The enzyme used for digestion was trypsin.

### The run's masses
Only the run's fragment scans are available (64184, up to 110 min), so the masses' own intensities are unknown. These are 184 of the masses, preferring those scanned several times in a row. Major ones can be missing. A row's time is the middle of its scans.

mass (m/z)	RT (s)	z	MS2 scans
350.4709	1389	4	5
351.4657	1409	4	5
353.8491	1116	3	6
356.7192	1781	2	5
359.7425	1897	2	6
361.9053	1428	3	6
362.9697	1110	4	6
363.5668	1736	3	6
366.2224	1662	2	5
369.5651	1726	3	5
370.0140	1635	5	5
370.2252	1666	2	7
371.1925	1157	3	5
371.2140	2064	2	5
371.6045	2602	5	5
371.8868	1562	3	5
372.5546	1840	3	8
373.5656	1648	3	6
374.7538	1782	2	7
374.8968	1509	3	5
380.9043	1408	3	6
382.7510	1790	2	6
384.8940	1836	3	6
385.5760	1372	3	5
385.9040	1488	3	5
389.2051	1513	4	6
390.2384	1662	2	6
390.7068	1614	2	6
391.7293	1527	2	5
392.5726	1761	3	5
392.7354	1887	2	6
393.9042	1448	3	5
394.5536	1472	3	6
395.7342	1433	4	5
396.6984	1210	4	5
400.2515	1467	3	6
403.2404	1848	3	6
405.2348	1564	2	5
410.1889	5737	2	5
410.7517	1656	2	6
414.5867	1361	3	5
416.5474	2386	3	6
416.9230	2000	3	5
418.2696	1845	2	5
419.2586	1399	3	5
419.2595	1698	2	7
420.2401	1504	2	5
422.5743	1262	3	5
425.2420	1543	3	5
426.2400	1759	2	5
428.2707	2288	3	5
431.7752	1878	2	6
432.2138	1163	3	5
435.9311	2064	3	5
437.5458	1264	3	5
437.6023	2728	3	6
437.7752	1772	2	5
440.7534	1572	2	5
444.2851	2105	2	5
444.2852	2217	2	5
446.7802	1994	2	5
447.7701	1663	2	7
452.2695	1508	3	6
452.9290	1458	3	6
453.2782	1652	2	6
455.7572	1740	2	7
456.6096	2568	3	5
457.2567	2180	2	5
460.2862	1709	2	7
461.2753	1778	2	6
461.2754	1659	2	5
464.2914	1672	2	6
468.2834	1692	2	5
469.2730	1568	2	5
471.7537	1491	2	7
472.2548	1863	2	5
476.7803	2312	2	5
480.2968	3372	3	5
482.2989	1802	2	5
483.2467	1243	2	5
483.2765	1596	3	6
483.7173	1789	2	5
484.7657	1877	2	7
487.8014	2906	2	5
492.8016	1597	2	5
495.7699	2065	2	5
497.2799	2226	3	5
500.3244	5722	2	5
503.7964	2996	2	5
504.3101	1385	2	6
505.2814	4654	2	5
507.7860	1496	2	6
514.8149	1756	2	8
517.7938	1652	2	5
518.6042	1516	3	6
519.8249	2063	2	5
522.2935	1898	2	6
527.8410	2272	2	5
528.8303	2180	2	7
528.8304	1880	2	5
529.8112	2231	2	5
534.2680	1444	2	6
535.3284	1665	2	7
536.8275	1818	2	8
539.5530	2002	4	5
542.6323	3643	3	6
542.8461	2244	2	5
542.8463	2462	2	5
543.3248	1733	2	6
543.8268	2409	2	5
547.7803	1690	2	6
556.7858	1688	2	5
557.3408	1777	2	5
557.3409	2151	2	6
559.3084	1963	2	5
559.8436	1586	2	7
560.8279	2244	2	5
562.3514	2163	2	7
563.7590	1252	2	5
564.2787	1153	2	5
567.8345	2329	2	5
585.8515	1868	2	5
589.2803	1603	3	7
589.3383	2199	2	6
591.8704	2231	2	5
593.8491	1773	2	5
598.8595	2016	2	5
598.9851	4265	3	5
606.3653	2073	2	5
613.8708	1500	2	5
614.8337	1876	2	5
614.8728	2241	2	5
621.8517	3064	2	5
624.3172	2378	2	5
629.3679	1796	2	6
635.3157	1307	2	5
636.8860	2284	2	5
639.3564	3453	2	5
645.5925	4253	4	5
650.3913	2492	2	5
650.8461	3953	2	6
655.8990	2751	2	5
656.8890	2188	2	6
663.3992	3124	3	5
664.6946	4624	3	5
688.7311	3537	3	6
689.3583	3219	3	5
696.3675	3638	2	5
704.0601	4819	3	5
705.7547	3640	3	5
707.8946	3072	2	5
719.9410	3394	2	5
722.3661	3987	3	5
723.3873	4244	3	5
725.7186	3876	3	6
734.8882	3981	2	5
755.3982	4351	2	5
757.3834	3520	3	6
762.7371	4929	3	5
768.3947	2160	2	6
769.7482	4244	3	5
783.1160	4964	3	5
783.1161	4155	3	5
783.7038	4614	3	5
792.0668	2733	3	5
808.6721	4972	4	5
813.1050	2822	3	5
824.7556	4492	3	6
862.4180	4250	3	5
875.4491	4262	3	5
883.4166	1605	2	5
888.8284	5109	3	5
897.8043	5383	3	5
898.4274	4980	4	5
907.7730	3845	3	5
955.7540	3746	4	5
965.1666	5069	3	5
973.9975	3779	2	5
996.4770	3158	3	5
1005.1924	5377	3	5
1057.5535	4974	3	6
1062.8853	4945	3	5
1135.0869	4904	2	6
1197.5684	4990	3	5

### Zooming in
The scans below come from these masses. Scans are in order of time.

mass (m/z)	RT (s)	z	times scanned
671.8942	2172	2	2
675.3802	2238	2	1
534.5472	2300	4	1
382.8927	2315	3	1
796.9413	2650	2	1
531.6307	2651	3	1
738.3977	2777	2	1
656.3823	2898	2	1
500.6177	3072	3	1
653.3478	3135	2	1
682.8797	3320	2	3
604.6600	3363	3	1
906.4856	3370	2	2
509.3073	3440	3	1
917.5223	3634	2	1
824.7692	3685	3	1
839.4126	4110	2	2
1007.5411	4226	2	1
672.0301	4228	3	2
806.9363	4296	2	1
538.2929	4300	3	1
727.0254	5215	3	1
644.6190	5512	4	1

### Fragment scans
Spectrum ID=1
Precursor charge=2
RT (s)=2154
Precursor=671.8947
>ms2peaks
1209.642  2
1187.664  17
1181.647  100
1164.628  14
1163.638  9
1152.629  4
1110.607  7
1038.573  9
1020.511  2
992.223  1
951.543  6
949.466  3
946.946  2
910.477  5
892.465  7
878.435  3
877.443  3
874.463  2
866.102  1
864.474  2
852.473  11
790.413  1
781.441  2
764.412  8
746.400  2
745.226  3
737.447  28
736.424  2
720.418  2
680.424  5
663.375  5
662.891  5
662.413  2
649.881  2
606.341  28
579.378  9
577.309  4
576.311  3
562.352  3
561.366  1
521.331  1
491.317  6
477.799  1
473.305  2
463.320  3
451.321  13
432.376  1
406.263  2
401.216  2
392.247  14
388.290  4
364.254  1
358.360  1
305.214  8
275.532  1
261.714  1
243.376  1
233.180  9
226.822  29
ID: (+304.21)-SVDGTQK(+304.21) (secure)
Assignments:
b3 606.341
y4 737.447
b1 392.247
y1 451.321
y5 852.473
y2 579.378
whole tag 305.214
b5 764.412
b6 892.465
y6 951.543
b2 491.317
parent-H2O++ 662.891
y3 680.424
y2-NH3 562.352
a2 463.320
b6-H2O 874.463
b5-H2O 746.400
a6 864.474
y4-NH3 720.418
y3-H2O 662.413
b2-H2O 473.305
y2-H2O 561.366
a1 364.254

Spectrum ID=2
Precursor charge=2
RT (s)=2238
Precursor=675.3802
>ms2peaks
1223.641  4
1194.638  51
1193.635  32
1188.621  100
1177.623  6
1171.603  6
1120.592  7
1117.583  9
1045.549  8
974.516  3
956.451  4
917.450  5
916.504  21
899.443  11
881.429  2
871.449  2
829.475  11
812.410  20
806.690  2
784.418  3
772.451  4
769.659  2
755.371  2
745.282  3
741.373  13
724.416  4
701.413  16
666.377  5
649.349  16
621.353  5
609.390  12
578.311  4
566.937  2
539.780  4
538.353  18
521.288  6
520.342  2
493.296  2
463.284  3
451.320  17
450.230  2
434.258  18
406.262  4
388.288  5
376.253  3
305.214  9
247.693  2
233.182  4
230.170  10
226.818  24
ID: (+304.21)-ESGAYSK(+304.21) (secure)
Assignments:
y6 916.504
b5 812.410
y2 538.353
b1 434.258
y1 451.320
b4 649.349
y3 701.413
b6 899.443
y5 829.475
whole tag 305.214
b2 521.288
a4 621.353
parent-H2O++ 666.377
a1 406.262
b3 578.311
y4 772.451
a5 784.418
a6 871.449
a2 493.296
b6-H2O 881.429
y2-H2O 520.342

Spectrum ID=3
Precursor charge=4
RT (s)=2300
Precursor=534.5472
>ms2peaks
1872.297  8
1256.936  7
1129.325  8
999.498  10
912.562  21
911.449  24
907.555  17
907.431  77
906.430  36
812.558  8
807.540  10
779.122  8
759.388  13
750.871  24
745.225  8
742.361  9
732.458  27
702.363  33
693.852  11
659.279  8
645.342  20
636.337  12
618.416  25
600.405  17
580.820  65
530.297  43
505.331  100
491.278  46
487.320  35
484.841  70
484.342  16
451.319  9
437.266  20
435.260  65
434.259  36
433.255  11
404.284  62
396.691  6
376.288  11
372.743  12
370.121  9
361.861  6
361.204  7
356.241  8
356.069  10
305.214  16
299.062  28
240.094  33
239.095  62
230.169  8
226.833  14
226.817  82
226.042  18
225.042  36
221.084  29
ID: (+304.21)-VTINNETGEEHK(+304.21)R (secure)
Assignments:
b2 505.331
y7++ 580.820
b1 404.284
y6++ 530.297
b2-H2O 487.320
y9++ 702.363
b4 732.458
b3 618.416
y10-NH3++ 750.871
y4++ 437.266
y8++ 645.342
b3-H2O 600.405
whole tag 305.214
y10++ 759.388
y8-H2O++ 636.337
y3++ 372.743
y9-NH3++ 693.852
a1 376.288

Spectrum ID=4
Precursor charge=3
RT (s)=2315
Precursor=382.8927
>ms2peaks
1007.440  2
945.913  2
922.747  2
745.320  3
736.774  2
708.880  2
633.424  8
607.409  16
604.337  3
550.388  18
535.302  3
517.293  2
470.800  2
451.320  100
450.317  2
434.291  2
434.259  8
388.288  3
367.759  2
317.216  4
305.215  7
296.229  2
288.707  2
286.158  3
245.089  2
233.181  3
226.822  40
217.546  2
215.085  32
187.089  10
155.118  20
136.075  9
ID: no reliable match

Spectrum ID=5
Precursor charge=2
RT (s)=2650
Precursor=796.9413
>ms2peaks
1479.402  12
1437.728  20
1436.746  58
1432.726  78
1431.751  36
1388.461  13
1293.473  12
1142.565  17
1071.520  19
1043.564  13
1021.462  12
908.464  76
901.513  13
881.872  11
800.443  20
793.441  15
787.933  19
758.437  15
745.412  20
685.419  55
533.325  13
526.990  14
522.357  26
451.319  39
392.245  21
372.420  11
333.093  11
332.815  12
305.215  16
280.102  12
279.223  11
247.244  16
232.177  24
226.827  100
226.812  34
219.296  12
ID: (+304.21)-SGTGSVDYAK(+304.21) (secure)
Assignments:
b7 908.464
y3 685.419
y1 451.319
y2 522.357
b1 392.245
y4 800.443
b8 1071.520
parent-H2O++ 787.933
b9 1142.565
whole tag 305.215
b6 793.441
y7 1043.564

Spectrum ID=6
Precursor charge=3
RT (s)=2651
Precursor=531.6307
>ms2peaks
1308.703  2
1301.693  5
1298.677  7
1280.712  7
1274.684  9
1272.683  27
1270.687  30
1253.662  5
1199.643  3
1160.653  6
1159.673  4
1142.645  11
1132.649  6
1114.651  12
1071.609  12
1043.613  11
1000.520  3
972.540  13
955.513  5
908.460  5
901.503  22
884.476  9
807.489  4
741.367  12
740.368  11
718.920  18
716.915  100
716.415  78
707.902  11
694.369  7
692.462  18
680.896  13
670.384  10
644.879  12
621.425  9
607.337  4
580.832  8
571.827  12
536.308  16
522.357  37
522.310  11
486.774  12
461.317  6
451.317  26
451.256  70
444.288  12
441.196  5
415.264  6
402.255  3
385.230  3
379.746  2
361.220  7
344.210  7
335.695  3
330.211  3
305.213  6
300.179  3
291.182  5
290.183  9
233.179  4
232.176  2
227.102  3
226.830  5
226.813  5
The same neutral mass as scan 5, at another charge and at about the same time. The peaks in common include that scan's b7, y1 and y2.
ID: (+304.21)-SGTGSVDYAK(+304.21) (probable)
Assignments:
y2 522.357
y1 451.317
b5 694.369
whole tag 305.213
b7 908.460
b4 607.337
Probable co-eluting peptide: (+304.21)-RPEVDAVAK(+304.21)/3 at m/z 531.66, with y3 621.425, y4 692.462, y5 807.489, b5 901.503, b6 972.540, b7 1071.609, y8 1132.649, b8 1142.645

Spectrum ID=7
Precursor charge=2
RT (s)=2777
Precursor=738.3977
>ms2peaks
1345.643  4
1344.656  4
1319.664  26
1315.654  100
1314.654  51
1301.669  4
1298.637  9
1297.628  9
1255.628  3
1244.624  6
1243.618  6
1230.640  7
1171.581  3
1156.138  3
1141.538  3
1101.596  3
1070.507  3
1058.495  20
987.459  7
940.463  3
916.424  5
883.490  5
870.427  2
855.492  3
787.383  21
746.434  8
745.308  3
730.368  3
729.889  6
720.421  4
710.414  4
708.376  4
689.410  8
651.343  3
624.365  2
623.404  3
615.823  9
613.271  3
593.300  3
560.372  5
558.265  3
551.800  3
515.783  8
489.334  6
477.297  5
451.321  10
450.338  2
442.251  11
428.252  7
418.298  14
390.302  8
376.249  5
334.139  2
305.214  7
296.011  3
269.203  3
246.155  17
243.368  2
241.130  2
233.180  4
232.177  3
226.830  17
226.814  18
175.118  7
ID: (+304.21)-LAAEGHFAEAR (secure)
Assignments:
y7 787.383
y10 1058.495
y2 246.155
b1 418.298
b6++ 442.251
b9++ 615.823
b4 689.410
b7++ 515.783
b5 746.434
a1 390.302
whole tag 305.214
y1 175.118
y9 987.459
b9 1230.640
b2 489.334
parent-NH3++ 729.889
y8 916.424
b6 883.490
b3 560.372
b10 1301.669
y5 593.300
b8 1101.596
a6 855.492
y6 730.368
b10++ 651.343

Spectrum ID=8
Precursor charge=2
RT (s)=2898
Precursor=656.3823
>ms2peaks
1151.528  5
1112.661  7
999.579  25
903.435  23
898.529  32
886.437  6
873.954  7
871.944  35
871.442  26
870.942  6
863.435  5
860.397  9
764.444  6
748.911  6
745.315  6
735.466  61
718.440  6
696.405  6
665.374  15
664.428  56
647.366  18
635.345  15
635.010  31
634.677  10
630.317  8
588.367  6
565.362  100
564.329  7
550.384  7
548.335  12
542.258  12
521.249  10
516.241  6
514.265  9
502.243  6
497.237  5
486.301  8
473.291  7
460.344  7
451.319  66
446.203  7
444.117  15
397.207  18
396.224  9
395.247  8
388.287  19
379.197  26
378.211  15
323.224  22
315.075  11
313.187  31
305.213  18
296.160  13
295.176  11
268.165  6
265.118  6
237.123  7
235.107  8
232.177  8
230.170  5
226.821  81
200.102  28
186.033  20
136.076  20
ID: QALTYAVNK(+304.21) (secure)
Assignments:
y2 565.362
y1 451.319
y4 735.466
y3 664.428
y5 898.529
b3 313.187
b2 200.102
y6 999.579
immonium Y 136.076
whole tag 305.213
b4-NH3 397.207
b3-NH3 296.160
y2-NH3 548.335
b3-H2O 295.176
b4-H2O 396.224
b6-H2O 630.317
int YA 235.107
y7 1112.661
int TY-CO 237.123
y4-NH3 718.440
int TY 265.118

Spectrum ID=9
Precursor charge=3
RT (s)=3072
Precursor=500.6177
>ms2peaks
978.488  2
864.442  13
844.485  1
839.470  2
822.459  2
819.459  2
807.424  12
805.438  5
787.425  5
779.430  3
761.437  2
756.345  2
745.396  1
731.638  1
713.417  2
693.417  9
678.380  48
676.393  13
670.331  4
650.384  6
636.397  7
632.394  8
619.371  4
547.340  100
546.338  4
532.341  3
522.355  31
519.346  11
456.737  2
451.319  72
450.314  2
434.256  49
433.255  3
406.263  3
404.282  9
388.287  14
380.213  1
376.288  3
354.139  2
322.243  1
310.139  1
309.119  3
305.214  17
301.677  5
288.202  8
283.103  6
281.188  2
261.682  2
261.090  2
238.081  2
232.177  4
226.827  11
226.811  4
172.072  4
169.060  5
ID: (+304.21)-ELMEGNAK(+304.21) (secure)
Assignments:
b2 547.340
y1 451.319
b1 434.256
b3 678.380
y2 522.355
whole tag 305.214
b5 864.442
y4-NH3 676.393
b4 807.424
a2 519.346
y4 693.417
y3 636.397
a3 650.384
y5-NH3 805.438
int GN 172.072
y3-NH3 619.371
a1 406.263
a4 779.430
int ME 261.090
y5 822.459
y2++ 261.682
b6 978.488

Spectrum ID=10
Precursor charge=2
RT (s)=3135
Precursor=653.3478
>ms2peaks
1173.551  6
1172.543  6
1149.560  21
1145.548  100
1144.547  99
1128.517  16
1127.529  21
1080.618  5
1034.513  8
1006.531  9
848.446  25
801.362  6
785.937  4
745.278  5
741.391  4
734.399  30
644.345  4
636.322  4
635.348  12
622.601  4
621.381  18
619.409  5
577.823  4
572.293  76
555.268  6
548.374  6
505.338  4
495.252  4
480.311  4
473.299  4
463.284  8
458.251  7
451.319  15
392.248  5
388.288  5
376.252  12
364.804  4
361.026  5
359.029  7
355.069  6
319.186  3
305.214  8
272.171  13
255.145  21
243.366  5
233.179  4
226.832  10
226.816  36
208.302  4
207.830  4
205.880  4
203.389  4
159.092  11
ID: (+304.21)-SINDNWPR (secure)
Assignments:
y4 572.293
b4 734.399
b5 848.446
y2-NH3 255.145
y2 272.171
immonium W 159.092
a6 1006.531
whole tag 305.214
b6 1034.513
y3 458.251
y6 801.362
y4-NH3 555.268
b1 392.248
parent-H2O++ 644.345

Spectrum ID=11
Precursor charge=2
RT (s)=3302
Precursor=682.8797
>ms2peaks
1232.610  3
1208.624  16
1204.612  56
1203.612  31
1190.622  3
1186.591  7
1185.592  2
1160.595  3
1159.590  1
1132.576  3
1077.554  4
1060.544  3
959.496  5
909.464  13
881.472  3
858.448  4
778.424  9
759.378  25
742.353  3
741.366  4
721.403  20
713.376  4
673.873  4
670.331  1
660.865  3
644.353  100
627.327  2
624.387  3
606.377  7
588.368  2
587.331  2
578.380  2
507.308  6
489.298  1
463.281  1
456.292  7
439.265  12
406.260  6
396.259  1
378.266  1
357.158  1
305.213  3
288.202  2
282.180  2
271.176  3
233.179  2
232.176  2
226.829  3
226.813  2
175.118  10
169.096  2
ID: (+304.21)-TTVN(+0.98)GMPALR (secure)
Assignments:
y6 644.353
y7 759.378
b4 721.403
b6 909.464
y4-NH3 439.265
y1 175.118
b5 778.424
b3 606.377
y4 456.292
b1 406.260
b2 507.308
y9 959.496
b8 1077.554
y8 858.448
parent-H2O++ 673.873
y7-NH3 742.353
a6 881.472
y2-NH3 271.176
whole tag 305.213
int PAL 282.180
int PA 169.096
a3 578.380
y5 587.331
y2 288.202
y6-NH3 627.327
b3-H2O 588.368
b2-H2O 489.298
a1 378.266
int GMPA 357.158

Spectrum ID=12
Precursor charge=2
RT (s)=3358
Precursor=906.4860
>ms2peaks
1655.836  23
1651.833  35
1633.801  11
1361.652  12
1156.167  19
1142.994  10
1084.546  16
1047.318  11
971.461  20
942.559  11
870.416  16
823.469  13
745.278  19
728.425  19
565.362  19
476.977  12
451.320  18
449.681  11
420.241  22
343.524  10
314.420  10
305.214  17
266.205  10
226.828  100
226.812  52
ID: (+304.21)-DGTYETIYNK(+304.21) (secure)
Assignments:
b1 420.241
b6 971.461
y2 565.362
y3 728.425
y1 451.320
whole tag 305.214
b5 870.416
b7 1084.546
b9 1361.652
y5 942.559

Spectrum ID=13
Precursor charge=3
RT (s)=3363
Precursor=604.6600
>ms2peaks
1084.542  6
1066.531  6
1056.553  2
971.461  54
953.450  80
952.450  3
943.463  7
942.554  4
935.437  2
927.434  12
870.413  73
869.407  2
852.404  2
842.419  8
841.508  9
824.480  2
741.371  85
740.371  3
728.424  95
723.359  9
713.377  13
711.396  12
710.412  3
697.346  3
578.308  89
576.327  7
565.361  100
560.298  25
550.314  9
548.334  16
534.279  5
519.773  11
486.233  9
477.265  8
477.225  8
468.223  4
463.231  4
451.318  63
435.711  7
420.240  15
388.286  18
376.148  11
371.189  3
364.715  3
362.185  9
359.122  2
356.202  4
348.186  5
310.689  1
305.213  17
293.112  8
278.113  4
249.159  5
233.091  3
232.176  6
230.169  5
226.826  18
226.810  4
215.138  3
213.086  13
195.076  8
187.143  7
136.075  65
Same neutral mass as scan 12, in a different charge state and at about the same time. Shared peaks include scan 12's b1, b5, b6, b7, y1, y2, y3 and y5.
ID: (+304.21)-DGTYETIYNK(+304.21) (secure)
Assignments:
y2 565.361
y3 728.424
b3 578.308
b4 741.371
b6-H2O 953.450
b5 870.413
immonium Y 136.075
y1 451.318
b6 971.461
b3-H2O 560.298
whole tag 305.213
y2-NH3 548.334
b1 420.240
a4 713.377
y3-NH3 711.396
y4 841.508
a3 550.314
b4-H2O 723.359
int YE 293.112
a5 842.419
b2 477.265
a6 943.463
int TI-CO 187.143
b7 1084.542
b7-H2O 1066.531
y3-NH3++ 356.202
int YN 278.113
y5 942.554
y3++ 364.715
y3-H2O 710.412
int TI 215.138
a7 1056.553
b5-H2O 852.404
y4-NH3 824.480

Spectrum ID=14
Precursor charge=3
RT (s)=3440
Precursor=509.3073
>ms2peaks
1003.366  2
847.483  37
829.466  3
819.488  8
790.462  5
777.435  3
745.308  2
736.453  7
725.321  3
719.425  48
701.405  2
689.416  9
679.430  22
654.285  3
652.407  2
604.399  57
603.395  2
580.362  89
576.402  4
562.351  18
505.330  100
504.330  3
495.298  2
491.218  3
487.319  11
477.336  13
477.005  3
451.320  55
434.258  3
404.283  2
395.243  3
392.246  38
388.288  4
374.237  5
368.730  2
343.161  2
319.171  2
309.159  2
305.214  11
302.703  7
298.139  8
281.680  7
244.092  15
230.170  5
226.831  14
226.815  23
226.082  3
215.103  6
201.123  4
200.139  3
ID: (+304.21)-SIVDQVEK(+304.21) (secure)
Assignments:
b2 505.330
y2 580.362
b3 604.399
y1 451.320
b4 719.425
b1 392.246
b5 847.483
y3 679.430
y2-H2O 562.351
int DQ 244.092
a2 477.336
whole tag 305.214
b2-H2O 487.319
a5 819.488
y2-H2O++ 281.680
int VD 215.103
y4-NH3 790.462
a3 576.402
b5-H2O 829.466
y4-H2O++ 395.243
int VDQ 343.161

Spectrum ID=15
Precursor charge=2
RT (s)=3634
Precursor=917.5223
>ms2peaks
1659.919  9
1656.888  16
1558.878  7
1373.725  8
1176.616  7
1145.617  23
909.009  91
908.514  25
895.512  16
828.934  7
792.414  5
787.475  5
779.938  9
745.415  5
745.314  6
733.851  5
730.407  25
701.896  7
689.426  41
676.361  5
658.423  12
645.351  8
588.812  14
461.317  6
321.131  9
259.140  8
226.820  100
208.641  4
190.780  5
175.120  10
ID: (+304.21)-RIDQTEEILGVTR (secure)
Assignments:
parent-NH3++ 909.009
b3 689.426
b10++ 730.407
parent-H2O++ 908.514
y10 1145.617
b7++ 588.812
y6 658.423
y1 175.120
b11++ 779.938
b12 1659.919
b8++ 645.351
y12 1373.725
y2-NH3 259.140
b9++ 701.896
b7 1176.616
b11 1558.878
b1 461.317
y7 787.475

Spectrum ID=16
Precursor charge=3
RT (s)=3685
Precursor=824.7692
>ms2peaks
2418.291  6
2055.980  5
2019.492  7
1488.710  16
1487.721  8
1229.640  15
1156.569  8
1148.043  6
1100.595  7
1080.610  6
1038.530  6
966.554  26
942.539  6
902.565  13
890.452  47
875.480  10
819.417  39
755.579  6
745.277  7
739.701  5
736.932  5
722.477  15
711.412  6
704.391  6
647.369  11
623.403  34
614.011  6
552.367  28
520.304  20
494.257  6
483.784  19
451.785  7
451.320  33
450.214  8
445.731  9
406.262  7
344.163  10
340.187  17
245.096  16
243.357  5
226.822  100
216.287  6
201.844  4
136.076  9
ID: (+304.21)-TNPSDAPLEYNPM(+15.99)VATK(+304.21) (secure)
Assignments:
b6 890.452
b5 819.417
y3 623.403
y1 451.320
y2 552.367
y6 966.554
b2 520.304
y6++ 483.784
int PLE 340.187
int PM(+15.99) 245.096
b9 1229.640
y4 722.477
y6-CH4SO 902.565
int PM(+15.99)V 344.163
immonium Y 136.076
y6-CH4SO++ 451.785
b8 1100.595
b1 406.262
b4 704.391
y7 1080.610

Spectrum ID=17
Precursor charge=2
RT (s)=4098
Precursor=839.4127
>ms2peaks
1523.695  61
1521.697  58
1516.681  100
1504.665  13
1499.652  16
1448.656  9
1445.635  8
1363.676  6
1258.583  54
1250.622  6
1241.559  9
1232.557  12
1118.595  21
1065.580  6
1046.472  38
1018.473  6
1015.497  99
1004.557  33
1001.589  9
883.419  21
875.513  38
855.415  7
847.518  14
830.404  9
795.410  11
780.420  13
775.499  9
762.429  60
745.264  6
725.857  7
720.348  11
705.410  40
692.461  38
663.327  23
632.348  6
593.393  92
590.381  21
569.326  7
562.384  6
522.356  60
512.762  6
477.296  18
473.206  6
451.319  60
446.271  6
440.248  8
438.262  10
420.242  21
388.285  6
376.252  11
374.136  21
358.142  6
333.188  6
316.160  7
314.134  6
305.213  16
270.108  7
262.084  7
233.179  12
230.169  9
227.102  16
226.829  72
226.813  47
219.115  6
ID: (+304.21)-DQDGYYWITGR (secure)
Assignments:
y8 1015.497
y10 1258.583
b6 1046.472
b3 663.327
b5 883.419
b1 420.242
whole tag 305.213
b7 1232.557
b4 720.348
y6 795.410
y10-NH3 1241.559
parent-H2O++ 830.404
y3-NH3 316.160
a5 855.415
y4 446.271
a6 1018.473
y5 632.348
y3 333.188
Probable co-eluting peptide: (+304.21)-ATIDGLENMNSPEM(+15.99)VAAK(+304.21)/3 at m/z 839.10, with y1 451.319, b2 477.296, y2 522.356, b3 590.381, y3 593.393, y4 692.461, b4 705.410, b5 762.429, b6 875.513, b7 1004.557, b8 1118.595, b10 1363.676

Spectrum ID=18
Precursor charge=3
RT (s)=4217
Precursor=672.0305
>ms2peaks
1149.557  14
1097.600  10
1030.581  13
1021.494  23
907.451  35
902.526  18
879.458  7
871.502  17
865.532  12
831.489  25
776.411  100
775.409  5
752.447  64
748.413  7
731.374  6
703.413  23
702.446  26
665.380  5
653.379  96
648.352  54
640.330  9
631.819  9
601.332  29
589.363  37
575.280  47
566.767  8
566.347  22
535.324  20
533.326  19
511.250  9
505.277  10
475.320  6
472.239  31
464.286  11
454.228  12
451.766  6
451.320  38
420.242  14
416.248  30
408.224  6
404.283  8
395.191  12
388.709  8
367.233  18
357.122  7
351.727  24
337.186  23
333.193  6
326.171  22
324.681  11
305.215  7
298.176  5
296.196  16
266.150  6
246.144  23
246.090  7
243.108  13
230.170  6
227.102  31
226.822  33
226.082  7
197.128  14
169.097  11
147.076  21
ID: (+304.21)-DLDQMNQLVSDK(+304.21) (secure)
Assignments:
b4 776.411
y3 653.379
y4 752.447
b3 648.352
y1 451.320
b5 907.451
b6 1021.494
y2 566.347
b2 533.326
b1 420.242
b7 1149.557
y5 865.532
a5 879.458
whole tag 305.215
a4 748.413

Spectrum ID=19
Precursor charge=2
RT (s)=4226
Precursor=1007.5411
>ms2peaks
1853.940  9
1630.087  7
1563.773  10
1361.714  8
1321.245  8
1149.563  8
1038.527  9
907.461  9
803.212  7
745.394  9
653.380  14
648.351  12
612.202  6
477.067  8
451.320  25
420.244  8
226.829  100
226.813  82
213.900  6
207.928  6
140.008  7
Same neutral mass as scan 18, in a different charge state and at about the same time. Shared peaks include scan 18's b1, b3, b5, b7, y1 and y3.
ID: (+304.21)-DLDQMNQLVSDK(+304.21) (secure)
Assignments:
y1 451.320
y3 653.380
b3 648.351
b11 1563.773
b5 907.461
b7 1149.563
b9 1361.714
b1 420.244

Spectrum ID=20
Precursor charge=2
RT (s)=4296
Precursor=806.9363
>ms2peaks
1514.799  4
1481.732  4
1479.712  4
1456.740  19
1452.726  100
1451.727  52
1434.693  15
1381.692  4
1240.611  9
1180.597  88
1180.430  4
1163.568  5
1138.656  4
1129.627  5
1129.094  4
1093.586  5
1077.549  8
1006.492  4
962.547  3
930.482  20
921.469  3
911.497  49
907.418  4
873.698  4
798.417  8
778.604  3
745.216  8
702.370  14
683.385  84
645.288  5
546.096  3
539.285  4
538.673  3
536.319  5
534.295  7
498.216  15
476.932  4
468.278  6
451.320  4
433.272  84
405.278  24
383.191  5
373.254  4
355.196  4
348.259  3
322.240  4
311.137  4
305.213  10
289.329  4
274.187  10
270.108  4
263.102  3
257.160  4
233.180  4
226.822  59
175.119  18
ID: (+304.21)-QPGDIDFYVVR (secure)
Assignments:
y10 1180.597
b1 433.272
y5 683.385
y7 911.497
a1 405.278
b6 930.482
y1 175.119
int PGDID 498.216
b4 702.370
whole tag 305.213
y2 274.187
b8 1240.611
b7 1077.549
y6 798.417
y10-NH3 1163.568
int PGDI 383.191
int PGDIDF 645.288
y4 536.319
y3 373.254
y2-NH3 257.160
int PGD 270.108
int FY 311.137
int DF 263.102

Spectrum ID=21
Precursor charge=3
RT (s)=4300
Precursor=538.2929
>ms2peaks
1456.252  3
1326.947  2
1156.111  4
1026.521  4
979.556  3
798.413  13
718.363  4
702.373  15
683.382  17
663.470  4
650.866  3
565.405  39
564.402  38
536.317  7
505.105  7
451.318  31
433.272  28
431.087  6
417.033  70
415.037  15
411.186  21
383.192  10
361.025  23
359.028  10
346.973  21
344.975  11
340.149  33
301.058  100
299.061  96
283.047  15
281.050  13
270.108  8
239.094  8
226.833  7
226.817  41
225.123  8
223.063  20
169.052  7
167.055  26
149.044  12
The same neutral mass as scan 20, at another charge and at about the same time. Shared peaks include that scan's b1, b4, y4, y5 and y6.
ID: (+304.21)-QPGDIDFYVVR (probable)
Assignments:
b1 433.272
y5 683.382
b4 702.373
y6 798.413
y4 536.317
y8 1026.521

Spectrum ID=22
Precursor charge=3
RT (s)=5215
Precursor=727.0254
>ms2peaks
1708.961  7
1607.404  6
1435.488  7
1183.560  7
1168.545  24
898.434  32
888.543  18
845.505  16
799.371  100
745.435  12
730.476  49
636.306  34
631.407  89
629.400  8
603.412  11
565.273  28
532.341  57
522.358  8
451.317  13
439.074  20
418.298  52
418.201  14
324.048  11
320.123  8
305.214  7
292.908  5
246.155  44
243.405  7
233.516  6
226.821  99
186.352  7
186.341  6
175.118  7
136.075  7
ID: no peptide assigned

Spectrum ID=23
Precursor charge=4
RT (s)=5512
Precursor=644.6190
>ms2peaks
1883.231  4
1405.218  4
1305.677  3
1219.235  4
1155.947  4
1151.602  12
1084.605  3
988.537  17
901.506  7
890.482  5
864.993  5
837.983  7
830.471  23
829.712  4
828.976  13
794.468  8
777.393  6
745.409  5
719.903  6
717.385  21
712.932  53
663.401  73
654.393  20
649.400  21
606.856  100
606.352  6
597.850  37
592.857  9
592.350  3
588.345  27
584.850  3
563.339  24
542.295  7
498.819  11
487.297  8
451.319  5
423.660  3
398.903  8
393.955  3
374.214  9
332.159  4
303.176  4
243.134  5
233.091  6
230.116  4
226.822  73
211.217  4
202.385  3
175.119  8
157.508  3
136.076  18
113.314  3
ID: (+304.21)-K(+304.21)STAESIVYSALETLAQR (secure)
Assignments:
b6++ 606.856
b7++ 663.401
b8++ 712.932
b6-H2O++ 597.850
y5 588.345
b5++ 563.339
y7 830.471
y6 717.385
b7-H2O++ 654.393
immonium Y 136.076
y9 988.537
b10-H2O++ 828.976
y10 1151.602
b4++ 498.819
y3 374.214
b9++ 794.468
y1 175.119
y4 487.297
y8 901.506
b10++ 837.983
b11-NH3++ 864.993
int LE 243.134
y2 303.176

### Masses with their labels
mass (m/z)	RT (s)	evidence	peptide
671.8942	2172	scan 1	(+304.21)-SVDGTQK(+304.21)
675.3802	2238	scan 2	(+304.21)-ESGAYSK(+304.21)
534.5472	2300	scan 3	(+304.21)-VTINNETGEEHK(+304.21)R
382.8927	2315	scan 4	unassigned
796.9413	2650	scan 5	(+304.21)-SGTGSVDYAK(+304.21)
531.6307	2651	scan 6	(+304.21)-SGTGSVDYAK(+304.21)
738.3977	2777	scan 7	(+304.21)-LAAEGHFAEAR
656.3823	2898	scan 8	QALTYAVNK(+304.21)
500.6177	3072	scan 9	(+304.21)-ELMEGNAK(+304.21)
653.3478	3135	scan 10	(+304.21)-SINDNWPR
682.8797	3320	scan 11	(+304.21)-TTVN(+0.98)GMPALR
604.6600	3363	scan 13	(+304.21)-DGTYETIYNK(+304.21)
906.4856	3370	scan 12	(+304.21)-DGTYETIYNK(+304.21)
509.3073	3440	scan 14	(+304.21)-SIVDQVEK(+304.21)
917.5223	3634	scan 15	(+304.21)-RIDQTEEILGVTR
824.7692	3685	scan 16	(+304.21)-TNPSDAPLEYNPM(+15.99)VATK(+304.21)
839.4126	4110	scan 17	(+304.21)-DQDGYYWITGR
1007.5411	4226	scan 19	(+304.21)-DLDQMNQLVSDK(+304.21)
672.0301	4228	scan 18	(+304.21)-DLDQMNQLVSDK(+304.21)
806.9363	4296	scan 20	(+304.21)-QPGDIDFYVVR
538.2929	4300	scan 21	(+304.21)-QPGDIDFYVVR
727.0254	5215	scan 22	unassigned
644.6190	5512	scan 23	(+304.21)-K(+304.21)STAESIVYSALETLAQR